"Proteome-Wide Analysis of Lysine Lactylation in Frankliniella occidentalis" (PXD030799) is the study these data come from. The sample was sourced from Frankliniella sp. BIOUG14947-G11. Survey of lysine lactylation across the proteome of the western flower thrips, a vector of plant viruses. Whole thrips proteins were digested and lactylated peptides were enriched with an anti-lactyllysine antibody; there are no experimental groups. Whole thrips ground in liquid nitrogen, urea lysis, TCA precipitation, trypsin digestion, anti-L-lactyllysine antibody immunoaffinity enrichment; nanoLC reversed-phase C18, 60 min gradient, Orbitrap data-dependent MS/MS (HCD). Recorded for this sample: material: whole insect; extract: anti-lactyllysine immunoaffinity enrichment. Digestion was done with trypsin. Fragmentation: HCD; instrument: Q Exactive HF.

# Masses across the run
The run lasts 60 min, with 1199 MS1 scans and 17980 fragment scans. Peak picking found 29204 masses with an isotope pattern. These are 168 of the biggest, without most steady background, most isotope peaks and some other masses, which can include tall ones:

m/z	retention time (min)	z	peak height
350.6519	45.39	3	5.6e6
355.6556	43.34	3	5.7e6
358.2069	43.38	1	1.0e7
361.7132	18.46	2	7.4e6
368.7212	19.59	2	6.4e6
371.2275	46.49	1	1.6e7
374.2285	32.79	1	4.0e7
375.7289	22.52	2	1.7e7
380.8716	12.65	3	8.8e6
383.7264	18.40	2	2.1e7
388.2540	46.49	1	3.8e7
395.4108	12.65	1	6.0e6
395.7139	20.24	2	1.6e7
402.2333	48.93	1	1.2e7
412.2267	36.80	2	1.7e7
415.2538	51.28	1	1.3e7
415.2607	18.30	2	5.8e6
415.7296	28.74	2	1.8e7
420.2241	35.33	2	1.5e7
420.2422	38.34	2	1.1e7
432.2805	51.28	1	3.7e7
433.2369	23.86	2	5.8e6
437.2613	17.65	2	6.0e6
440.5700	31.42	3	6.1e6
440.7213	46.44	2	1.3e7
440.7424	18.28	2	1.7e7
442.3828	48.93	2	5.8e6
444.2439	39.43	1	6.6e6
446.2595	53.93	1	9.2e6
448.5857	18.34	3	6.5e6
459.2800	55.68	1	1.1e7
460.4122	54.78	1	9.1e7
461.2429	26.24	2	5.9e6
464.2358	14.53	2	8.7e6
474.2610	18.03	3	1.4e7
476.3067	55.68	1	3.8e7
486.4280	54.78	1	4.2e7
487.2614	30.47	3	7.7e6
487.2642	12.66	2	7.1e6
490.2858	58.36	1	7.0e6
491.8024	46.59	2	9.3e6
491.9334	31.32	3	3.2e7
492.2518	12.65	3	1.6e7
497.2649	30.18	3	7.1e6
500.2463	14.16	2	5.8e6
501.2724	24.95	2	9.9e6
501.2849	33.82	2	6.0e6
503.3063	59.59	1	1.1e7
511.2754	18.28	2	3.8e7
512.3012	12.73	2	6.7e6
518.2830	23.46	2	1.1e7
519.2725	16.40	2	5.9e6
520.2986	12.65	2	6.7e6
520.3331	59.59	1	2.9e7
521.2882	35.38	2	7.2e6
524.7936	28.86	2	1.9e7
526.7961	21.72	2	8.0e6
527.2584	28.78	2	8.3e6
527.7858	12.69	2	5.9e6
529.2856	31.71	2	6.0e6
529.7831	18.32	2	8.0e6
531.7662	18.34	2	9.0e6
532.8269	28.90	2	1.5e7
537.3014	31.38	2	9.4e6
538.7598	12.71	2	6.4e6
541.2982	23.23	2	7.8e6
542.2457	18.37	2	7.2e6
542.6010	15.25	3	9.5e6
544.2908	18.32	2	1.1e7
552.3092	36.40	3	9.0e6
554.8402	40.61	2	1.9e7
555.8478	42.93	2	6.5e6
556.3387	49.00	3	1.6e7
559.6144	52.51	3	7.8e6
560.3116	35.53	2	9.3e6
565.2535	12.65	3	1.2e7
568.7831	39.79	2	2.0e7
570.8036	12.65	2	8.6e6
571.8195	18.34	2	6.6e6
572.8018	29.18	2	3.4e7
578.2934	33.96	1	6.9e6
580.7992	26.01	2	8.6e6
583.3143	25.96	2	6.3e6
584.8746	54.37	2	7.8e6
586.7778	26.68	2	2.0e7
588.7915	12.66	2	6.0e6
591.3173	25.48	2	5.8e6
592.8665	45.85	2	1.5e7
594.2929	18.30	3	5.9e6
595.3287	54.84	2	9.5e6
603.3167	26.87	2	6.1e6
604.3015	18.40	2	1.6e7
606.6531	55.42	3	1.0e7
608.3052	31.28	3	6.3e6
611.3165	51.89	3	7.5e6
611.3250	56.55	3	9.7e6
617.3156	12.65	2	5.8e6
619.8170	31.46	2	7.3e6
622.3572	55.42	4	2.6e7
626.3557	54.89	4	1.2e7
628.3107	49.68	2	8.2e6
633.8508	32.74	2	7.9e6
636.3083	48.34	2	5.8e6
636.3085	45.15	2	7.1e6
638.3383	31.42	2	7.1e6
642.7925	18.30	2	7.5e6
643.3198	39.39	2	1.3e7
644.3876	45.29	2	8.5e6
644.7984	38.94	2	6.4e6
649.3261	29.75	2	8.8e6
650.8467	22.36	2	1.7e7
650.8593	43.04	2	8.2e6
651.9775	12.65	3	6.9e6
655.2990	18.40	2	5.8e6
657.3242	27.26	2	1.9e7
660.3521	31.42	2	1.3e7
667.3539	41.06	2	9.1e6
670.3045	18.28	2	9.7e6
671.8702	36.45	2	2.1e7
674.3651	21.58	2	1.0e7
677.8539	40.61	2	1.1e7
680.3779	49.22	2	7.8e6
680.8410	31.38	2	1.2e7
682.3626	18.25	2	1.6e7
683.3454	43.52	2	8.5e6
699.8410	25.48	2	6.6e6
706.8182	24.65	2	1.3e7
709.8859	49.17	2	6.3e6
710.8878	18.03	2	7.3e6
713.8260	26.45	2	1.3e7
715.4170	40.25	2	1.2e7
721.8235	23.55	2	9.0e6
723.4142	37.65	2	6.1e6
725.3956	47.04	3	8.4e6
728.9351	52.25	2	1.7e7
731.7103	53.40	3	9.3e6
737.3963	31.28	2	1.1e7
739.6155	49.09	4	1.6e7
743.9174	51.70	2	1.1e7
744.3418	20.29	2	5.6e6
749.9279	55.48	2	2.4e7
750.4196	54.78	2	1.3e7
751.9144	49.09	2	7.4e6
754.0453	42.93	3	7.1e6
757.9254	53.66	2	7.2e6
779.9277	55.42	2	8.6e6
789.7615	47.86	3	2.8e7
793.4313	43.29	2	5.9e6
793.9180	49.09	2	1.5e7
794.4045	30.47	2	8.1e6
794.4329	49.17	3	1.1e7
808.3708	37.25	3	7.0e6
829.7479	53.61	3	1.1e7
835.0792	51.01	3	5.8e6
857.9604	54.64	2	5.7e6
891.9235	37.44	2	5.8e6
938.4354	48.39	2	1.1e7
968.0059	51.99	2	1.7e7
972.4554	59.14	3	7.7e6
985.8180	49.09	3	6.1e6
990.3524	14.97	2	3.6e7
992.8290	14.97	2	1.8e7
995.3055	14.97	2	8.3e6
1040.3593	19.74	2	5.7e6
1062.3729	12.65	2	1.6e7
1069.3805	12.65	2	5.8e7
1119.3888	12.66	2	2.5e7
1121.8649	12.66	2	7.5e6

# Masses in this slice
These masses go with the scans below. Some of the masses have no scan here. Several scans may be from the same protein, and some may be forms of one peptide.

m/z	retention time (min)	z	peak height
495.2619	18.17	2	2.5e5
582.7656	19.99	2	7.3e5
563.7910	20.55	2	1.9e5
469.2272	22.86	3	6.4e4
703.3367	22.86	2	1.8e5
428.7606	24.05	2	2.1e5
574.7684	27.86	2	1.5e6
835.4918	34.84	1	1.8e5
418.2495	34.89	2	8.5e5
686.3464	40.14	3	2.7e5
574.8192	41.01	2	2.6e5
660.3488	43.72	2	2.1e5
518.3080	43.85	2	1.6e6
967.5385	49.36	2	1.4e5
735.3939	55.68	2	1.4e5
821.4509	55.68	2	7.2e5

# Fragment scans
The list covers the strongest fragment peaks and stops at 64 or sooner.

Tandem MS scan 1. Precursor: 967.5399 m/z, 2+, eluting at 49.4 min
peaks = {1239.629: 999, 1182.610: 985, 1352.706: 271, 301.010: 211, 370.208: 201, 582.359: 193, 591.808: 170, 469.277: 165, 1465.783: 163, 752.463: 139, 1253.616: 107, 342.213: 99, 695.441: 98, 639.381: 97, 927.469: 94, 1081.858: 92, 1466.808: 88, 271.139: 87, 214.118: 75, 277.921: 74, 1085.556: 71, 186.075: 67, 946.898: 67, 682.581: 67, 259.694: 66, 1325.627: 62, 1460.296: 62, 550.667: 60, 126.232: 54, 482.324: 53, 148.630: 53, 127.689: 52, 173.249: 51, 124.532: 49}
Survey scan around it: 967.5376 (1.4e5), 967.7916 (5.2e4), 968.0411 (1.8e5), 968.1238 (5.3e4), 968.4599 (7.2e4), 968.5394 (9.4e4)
Top candidate: GVNVVLLGPPGSGK[+72.0211]GTQGPK, probability 35%
Peak identities: 1085.556 is y11 | 1182.610 is y12 | 591.808 is y12++ | 1239.629 is y13 | 1352.706 is y14 | 1465.783 is y15 | 271.139 is b3 | 370.208 is b4 | 469.277 is b5 | 582.359 is b6 | 695.441 is b7 | 752.463 is b8 | 342.213 is a4 | 214.118 is int(VN)

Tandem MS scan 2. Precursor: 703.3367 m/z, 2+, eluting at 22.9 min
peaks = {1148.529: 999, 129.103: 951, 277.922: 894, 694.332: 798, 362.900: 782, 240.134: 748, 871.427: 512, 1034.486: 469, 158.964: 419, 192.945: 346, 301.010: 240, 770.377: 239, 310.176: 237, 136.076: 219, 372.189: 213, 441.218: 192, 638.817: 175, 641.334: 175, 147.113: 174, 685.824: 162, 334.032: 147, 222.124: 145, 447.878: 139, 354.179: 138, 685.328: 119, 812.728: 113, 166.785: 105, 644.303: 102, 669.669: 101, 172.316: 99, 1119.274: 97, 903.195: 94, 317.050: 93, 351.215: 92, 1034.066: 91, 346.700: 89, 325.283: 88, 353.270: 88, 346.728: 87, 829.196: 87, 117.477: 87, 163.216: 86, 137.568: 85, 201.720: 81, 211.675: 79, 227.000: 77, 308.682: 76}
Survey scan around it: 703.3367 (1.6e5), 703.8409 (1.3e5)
Top candidate: EKNYTEK[+72.0211]MYK, probability 90%
Peak identities: 147.113 is y1 | 310.176 is y2 | 441.218 is y3 | 641.334 is y4 | 770.377 is y5 | 871.427 is y6 | 1034.486 is y7 | 1148.529 is y8 | 638.817 is y9++ | 372.189 is b3 | 129.103 is y1-H2O | 240.134 is b2-H2O | 354.179 is b3-H2O | 694.332 is precursor-H2O++ | 136.076 is immonium Y

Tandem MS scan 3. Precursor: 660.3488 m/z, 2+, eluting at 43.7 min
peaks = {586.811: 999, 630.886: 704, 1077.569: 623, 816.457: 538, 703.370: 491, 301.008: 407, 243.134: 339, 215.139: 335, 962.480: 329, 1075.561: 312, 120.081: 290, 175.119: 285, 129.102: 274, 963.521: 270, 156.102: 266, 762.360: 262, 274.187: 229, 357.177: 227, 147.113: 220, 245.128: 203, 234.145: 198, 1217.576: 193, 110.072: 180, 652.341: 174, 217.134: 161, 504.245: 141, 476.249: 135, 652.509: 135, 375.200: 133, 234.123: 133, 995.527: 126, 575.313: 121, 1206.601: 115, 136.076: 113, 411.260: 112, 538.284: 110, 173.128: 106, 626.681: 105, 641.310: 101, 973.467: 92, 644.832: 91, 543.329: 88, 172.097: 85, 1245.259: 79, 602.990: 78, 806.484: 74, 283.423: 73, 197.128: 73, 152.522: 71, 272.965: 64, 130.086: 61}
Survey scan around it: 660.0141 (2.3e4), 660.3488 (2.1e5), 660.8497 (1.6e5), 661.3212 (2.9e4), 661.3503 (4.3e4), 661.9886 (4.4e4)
Top candidate: IENFIQK[+72.0211]AER, probability 90%
Peak identities: 175.119 is y1 | 375.200 is y3 | 575.313 is y4 | 703.370 is y5 | 816.457 is y6 | 963.521 is y7 | 1077.569 is y8 | 1206.601 is y9 | 243.134 is b2 | 357.177 is b3 | 504.245 is b4 | 215.139 is a2 | 476.249 is a4 | 120.081 is immonium F

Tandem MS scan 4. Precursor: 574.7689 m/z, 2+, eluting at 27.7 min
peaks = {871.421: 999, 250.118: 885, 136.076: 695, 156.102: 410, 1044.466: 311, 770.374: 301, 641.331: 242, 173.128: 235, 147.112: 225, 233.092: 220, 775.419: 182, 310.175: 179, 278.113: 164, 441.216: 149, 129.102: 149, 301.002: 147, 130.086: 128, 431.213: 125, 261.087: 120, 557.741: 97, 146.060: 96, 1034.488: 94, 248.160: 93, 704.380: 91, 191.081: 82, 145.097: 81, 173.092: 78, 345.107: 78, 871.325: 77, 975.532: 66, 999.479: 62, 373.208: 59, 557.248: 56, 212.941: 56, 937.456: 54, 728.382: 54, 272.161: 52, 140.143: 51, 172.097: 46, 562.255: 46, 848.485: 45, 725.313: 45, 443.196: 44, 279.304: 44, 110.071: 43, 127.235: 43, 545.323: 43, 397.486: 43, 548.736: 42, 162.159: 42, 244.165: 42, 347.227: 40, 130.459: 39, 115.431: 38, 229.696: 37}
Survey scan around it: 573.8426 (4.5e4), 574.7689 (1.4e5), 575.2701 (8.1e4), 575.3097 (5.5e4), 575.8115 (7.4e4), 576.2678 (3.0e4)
Relative to scan 2, the neutral mass is about 257.14 Da lighter. The peaks in common include that scan's y1, y2, y3, y4, y5, y6 and y7.
Top candidate: NYTEK[+72.0211]MYK, probability 90%
Peak identities: 147.112 is y1 | 310.175 is y2 | 441.216 is y3 | 641.331 is y4 | 770.374 is y5 | 871.421 is y6 | 1034.488 is y7 | 278.113 is b2 | 129.102 is y1-H2O | 130.086 is y1-NH3 | 261.087 is b2-NH3 | 250.118 is a2 | 431.213 is int(TEK[+72.0211]) | 562.255 is int(TEK[+72.0211]M) | 136.076 is immonium Y

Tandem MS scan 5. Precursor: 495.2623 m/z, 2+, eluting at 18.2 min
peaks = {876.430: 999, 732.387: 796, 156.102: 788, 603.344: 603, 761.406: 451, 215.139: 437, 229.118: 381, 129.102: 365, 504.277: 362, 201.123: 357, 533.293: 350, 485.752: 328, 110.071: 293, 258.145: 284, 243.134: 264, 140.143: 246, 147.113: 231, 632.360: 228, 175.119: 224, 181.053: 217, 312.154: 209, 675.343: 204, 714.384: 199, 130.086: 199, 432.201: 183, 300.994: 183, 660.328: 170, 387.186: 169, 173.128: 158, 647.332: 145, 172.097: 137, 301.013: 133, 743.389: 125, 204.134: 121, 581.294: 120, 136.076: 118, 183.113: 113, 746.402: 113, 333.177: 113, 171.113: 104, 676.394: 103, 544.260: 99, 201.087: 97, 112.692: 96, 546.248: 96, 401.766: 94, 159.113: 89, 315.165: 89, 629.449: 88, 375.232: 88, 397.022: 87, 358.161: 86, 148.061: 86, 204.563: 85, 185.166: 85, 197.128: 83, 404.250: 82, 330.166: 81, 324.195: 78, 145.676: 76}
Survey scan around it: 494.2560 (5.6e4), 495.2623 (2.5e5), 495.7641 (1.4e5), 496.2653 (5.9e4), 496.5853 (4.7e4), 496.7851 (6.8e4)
Top candidate: IDEVK[+72.0211]EGK, probability 90%
Peak identities: 147.113 is y1 | 204.134 is y2 | 333.177 is y3 | 533.293 is y4 | 632.360 is y5 | 761.406 is y6 | 876.430 is y7 | 229.118 is b2 | 358.161 is b3 | 129.102 is y1-H2O | 130.086 is y1-NH3 | 315.165 is y3-H2O | 258.145 is y4-H2O++ | 743.389 is y6-H2O | 201.123 is a2 | 330.166 is a3 | 387.186 is int(K[+72.0211]EG) | 544.260 is int(DEVK[+72.0211])

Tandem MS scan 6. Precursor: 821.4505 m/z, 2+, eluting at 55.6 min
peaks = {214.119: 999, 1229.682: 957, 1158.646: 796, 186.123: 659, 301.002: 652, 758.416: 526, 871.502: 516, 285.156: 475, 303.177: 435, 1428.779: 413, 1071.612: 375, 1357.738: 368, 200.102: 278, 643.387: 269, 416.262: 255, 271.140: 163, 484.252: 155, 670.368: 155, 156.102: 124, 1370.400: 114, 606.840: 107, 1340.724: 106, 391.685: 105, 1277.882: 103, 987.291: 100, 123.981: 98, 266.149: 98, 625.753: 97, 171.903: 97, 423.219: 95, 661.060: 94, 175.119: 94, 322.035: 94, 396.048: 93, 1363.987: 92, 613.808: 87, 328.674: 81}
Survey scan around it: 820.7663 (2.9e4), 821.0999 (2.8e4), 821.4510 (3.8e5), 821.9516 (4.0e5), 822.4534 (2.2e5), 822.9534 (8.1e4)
Top candidate: NVAQASK[+72.0211]LDNLLGAR, probability 90%
Peak identities: 175.119 is y1 | 303.177 is y3 | 416.262 is y4 | 643.387 is y6 | 758.416 is y7 | 871.502 is y8 | 1071.612 is y9 | 1158.646 is y10 | 1229.682 is y11 | 1357.738 is y12 | 1428.779 is y13 | 214.119 is b2 | 285.156 is b3 | 484.252 is b5 | 670.368 is b12++ | 1340.724 is y12-NH3 | 186.123 is a2 | 200.102 is int(AQ) | 271.140 is int(AQA)

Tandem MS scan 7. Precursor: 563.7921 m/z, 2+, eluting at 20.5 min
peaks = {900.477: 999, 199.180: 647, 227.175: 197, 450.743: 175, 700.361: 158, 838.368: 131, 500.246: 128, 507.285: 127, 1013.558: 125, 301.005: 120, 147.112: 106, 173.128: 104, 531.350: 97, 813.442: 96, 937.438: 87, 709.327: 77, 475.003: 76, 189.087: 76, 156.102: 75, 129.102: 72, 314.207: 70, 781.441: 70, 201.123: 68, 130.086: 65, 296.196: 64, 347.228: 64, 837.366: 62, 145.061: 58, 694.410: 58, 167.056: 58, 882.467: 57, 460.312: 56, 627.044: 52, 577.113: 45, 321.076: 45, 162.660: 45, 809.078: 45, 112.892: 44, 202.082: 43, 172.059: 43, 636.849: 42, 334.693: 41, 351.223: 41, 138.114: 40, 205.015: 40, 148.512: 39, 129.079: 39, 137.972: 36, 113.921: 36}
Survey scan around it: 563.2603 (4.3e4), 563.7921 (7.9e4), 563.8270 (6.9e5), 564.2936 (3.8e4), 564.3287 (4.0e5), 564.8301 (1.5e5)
Top candidate: GSSNSYAIK[+72.0211]K, probability 40%
Peak identities: 147.112 is y1 | 347.228 is y2 | 460.312 is y3 | 531.350 is y4 | 694.410 is y5 | 781.441 is y6 | 145.061 is b2 | 129.102 is y1-H2O | 130.086 is y1-NH3

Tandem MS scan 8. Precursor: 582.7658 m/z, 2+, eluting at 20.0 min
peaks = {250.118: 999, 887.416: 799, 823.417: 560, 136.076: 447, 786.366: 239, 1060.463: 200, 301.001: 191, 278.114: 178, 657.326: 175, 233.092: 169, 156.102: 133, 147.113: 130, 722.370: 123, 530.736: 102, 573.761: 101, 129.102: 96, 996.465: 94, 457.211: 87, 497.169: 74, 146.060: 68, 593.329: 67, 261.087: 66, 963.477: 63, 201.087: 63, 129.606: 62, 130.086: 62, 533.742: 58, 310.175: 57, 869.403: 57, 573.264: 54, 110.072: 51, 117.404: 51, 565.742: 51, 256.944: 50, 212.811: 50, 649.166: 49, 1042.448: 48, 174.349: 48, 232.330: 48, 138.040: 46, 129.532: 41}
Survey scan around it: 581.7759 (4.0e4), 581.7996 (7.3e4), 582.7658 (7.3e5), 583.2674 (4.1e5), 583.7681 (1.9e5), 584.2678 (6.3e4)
Compared with scan 4, the neutral mass is about 15.99 Da heavier. Shared peaks include that scan's b2, y1 and y2. Shifted by that mass: that scan's y3 to 457.211, y4 to 657.326, y5 to 786.366, y6 to 887.416.
Top candidate: NYTEK[+72.0211]M[+15.9949]YK, probability 90%
Peak identities: 147.113 is y1 | 310.175 is y2 | 457.211 is y3 | 657.326 is y4 | 786.366 is y5 | 887.416 is y6 | 278.114 is b2 | 129.102 is y1-H2O | 130.086 is y1-NH3 | 593.329 is y4-CH4SO | 722.370 is y5-CH4SO | 823.417 is y6-CH4SO | 869.403 is y6-H2O | 261.087 is b2-NH3 | 250.118 is a2 | 573.761 is precursor-H2O++ | 136.076 is immonium Y

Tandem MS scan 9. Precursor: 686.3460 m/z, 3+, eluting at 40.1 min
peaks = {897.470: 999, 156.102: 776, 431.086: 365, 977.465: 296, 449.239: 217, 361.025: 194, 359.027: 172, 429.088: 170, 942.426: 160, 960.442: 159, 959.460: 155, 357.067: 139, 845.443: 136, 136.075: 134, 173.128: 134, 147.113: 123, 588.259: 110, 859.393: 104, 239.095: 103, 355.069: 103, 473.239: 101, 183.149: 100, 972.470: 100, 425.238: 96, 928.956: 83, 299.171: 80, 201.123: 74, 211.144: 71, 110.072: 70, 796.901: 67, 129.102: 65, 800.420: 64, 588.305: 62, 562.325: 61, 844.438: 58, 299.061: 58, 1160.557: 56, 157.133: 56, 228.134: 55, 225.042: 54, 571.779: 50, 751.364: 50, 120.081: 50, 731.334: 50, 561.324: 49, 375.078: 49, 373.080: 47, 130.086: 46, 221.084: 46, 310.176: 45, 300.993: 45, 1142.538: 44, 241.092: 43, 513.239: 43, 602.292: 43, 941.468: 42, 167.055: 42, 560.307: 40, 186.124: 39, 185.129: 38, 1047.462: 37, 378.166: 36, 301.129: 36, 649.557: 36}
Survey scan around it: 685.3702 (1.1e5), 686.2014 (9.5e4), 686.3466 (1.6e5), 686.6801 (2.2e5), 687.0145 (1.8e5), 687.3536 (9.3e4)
Top candidate: LSTYHEQTK[+72.0211]PLVDYYK, probability 90%
Peak identities: 147.113 is y1 | 310.176 is y2 | 473.239 is y3 | 800.420 is y6 | 897.470 is y7 | 449.239 is y7++ | 796.901 is y12++ | 928.956 is y14++ | 972.470 is y15++ | 201.123 is b2 | 602.292 is b5 | 731.334 is b6 | 859.393 is b7 | 960.442 is b8 | 1160.557 is b9 | 129.102 is y1-H2O | 130.086 is y1-NH3 | 942.426 is b8-H2O | 1142.538 is b9-H2O | 571.779 is b9-H2O++ | 173.128 is a2 | 183.149 is int(PL-CO) | 211.144 is int(PL) | 301.129 is int(YH) | 378.166 is int(VDY) | 425.238 is int(PLVD) | 588.305 is int(PLVDY) | 751.364 is int(PLVDYY) | 110.072 is immonium H | 136.075 is immonium Y

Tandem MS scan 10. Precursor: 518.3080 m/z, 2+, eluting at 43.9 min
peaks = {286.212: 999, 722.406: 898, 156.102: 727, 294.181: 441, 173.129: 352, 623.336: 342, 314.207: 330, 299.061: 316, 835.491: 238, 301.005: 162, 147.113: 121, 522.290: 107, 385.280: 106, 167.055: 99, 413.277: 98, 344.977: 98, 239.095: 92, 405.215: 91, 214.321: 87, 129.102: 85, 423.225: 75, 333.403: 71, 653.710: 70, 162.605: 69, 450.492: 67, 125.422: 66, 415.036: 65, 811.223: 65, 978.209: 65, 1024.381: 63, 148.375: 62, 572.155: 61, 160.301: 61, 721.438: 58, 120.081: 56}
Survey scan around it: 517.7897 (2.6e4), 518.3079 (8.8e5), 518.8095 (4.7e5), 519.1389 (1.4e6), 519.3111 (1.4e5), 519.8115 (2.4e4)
Top candidate: K[+72.0211]LVTVEFK, probability 90%
Peak identities: 147.113 is y1 | 294.181 is y2 | 423.225 is y3 | 522.290 is y4 | 623.336 is y5 | 722.406 is y6 | 835.491 is y7 | 314.207 is b2 | 413.277 is b3 | 129.102 is y1-H2O | 405.215 is y3-H2O | 173.129 is a1 | 286.212 is a2 | 385.280 is a3 | 120.081 is immonium F

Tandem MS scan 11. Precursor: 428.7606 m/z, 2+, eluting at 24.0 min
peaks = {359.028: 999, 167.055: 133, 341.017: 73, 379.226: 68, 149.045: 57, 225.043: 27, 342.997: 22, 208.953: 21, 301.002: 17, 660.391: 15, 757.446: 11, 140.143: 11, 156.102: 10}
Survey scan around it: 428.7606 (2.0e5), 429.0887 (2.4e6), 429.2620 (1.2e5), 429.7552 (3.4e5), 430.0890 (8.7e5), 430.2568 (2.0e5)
Top candidate: VPDVVK[+72.0211]K, probability 35%
Peak identities: 660.391 is y5 | 757.446 is y6 | 379.226 is y6++

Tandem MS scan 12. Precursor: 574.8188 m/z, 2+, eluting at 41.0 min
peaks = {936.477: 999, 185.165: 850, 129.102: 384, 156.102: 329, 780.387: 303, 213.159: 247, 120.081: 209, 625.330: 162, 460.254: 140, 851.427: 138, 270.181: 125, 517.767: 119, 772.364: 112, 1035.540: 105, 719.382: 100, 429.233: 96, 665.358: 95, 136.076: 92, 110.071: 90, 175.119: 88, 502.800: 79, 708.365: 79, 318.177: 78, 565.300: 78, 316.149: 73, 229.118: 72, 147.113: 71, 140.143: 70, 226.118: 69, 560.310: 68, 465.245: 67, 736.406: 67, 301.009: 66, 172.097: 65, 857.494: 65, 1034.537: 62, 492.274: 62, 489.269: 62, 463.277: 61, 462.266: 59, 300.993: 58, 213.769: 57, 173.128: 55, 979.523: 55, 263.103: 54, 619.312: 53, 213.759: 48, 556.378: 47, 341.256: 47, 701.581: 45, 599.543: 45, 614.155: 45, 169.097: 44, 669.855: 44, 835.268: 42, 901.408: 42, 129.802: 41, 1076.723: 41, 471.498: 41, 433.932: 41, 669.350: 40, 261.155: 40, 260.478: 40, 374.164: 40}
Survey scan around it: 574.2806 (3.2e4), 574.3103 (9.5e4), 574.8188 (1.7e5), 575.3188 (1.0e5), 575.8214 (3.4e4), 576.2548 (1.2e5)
Top candidate: LVGVDK[+72.0211]FGNK, probability 90%
Peak identities: 147.113 is y1 | 261.155 is y2 | 318.177 is y3 | 465.245 is y4 | 665.358 is y5 | 780.387 is y6 | 936.477 is y8 | 1035.540 is y9 | 213.159 is b2 | 270.181 is b3 | 129.102 is y1-H2O | 185.165 is a2 | 316.149 is int(DK[+72.0211]) | 120.081 is immonium F

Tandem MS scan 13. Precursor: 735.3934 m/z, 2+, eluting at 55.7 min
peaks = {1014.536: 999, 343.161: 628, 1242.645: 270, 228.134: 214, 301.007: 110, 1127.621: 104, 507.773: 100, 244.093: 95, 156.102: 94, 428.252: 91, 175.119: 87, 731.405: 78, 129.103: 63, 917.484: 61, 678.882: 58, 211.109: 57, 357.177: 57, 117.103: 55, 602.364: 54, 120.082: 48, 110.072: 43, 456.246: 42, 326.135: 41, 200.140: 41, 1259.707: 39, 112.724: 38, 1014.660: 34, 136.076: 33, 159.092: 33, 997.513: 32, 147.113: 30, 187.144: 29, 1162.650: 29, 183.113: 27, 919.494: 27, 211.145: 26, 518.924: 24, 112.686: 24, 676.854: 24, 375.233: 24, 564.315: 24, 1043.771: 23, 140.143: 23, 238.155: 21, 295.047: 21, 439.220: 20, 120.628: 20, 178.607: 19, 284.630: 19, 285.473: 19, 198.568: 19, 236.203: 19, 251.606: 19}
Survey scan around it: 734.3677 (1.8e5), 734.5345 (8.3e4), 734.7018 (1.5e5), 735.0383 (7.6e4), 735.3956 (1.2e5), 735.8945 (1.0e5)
Top candidate: VQDLPWENLK[+72.0211]R, probability 90%
Peak identities: 175.119 is y1 | 375.233 is y2 | 602.364 is y4 | 731.405 is y5 | 917.484 is y6 | 1014.536 is y7 | 507.773 is y7++ | 1127.621 is y8 | 564.315 is y8++ | 1242.645 is y9 | 228.134 is b2 | 343.161 is b3 | 456.246 is b4 | 997.513 is y7-NH3 | 676.854 is y10-H2O++ | 211.109 is b2-NH3 | 326.135 is b3-NH3 | 439.220 is b4-NH3 | 200.140 is a2 | 428.252 is a4 | 211.145 is int(LP) | 244.093 is int(QD) | 357.177 is int(QDL) | 159.092 is immonium W

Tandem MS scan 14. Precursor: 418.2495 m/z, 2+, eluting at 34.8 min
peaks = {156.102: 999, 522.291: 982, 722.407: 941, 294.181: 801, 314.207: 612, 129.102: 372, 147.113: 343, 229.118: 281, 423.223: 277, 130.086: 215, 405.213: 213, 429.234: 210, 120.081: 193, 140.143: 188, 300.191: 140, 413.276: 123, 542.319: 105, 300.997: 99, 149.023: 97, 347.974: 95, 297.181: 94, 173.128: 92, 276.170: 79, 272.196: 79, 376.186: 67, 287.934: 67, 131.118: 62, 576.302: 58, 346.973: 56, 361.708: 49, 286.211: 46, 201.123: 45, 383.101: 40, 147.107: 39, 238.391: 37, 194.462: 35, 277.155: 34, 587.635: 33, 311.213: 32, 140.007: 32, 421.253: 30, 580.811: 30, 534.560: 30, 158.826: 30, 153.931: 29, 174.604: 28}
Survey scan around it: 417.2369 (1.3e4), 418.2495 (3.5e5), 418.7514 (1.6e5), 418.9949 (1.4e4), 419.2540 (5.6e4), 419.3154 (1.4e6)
Compared with scan 10, the neutral mass is about 200.12 Da lighter. The peaks in common include scan 10's y1, y2, y3, y4 and y6.
Top candidate: LVTVEFK, probability 95%
Peak identities: 147.113 is y1 | 294.181 is y2 | 423.223 is y3 | 522.291 is y4 | 722.407 is y6 | 361.708 is y6++ | 314.207 is b3 | 413.276 is b4 | 542.319 is b5 | 129.102 is y1-H2O | 130.086 is y1-NH3 | 276.170 is y2-H2O | 277.155 is y2-NH3 | 405.213 is y3-H2O | 286.211 is a3 | 173.128 is int(VT-CO) | 201.123 is int(VT) | 229.118 is int(VE) | 300.191 is int(VTV) | 376.186 is int(VEF) | 429.234 is int(VTVE) | 120.081 is immonium F

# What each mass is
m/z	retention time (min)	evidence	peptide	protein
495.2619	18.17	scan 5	IDEVK[+72.0211]EGK	NADH dehydrogenase [ubiquinone] 1 alpha subcomplex subunit 12 (A0A6J1S555)
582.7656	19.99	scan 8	NYTEK[+72.0211]M[+15.9949]YK	Eukaryotic translation initiation factor 3 subunit L (A0A6J1S3S9)
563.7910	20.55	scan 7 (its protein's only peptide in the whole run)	GSSNSYAIK[+72.0211]K (only a guess)	40S ribosomal protein S5 (A0A6J1SV07), if the peptide is right (rests on one peptide)
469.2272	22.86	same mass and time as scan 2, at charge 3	EKNYTEK[+72.0211]MYK	Eukaryotic translation initiation factor 3 subunit L (A0A6J1S3S9)
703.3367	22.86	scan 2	EKNYTEK[+72.0211]MYK	Eukaryotic translation initiation factor 3 subunit L (A0A6J1S3S9)
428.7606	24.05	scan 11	VPDVVK[+72.0211]K (only a guess)	Eukaryotic translation initiation factor 3 subunit L (A0A6J1S3S9), if the peptide is right
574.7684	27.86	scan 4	NYTEK[+72.0211]MYK	Eukaryotic translation initiation factor 3 subunit L (A0A6J1S3S9)
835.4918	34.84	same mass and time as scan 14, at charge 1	LVTVEFK	Phosphatidylinositol transfer protein alpha isoform isoform X1 (A0A6J1TN39)
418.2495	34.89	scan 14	LVTVEFK	Phosphatidylinositol transfer protein alpha isoform isoform X1 (A0A6J1TN39)
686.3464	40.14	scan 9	LSTYHEQTK[+72.0211]PLVDYYK	Adenylate kinase (A0A6J1TFD3)
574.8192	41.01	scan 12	LVGVDK[+72.0211]FGNK	NADH dehydrogenase [ubiquinone] 1 alpha subcomplex subunit 12 (A0A6J1S555)
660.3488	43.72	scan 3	IENFIQK[+72.0211]AER	Phosphatidylinositol transfer protein alpha isoform isoform X1 (A0A6J1TN39)
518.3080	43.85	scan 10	K[+72.0211]LVTVEFK	Phosphatidylinositol transfer protein alpha isoform isoform X1 (A0A6J1TN39)
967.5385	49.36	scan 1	GVNVVLLGPPGSGK[+72.0211]GTQGPK (only a guess)	Adenylate kinase (A0A6J1TFD3), if the peptide is right
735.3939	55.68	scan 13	VQDLPWENLK[+72.0211]R	Adenylate kinase (A0A6J1TFD3)
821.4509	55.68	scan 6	NVAQASK[+72.0211]LDNLLGAR	Adenylate kinase (A0A6J1TFD3)

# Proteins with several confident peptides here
- Scans 2, 4 and 8: 2 peptides of Eukaryotic translation initiation factor 3 subunit L (LOC113203394, A0A6J1S3S9, Frankliniella occidentalis). These scans cover residues 361-370 of its 546 residues. Scan 11 may belong here too.
- Scans 3, 10 and 14: 3 peptides of Phosphatidylinositol transfer protein alpha isoform isoform X1 (LOC113217378, A0A6J1TN39, Frankliniella occidentalis). These scans cover residues 195-202 and 210-219 of its 272 residues.
- Scans 5 and 12: 2 peptides of NADH dehydrogenase [ubiquinone] 1 alpha subcomplex subunit 12 (LOC113203416, A0A6J1S555, Frankliniella occidentalis). These scans cover residues 38-55 of its 145 residues.
- Scans 6, 9 and 13: 3 peptides of Adenylate kinase (LOC113214410, A0A6J1TFD3, Frankliniella occidentalis). These scans cover residues 2-12, 126-140 and 209-224 of its 263 residues. Scan 1 may belong here too.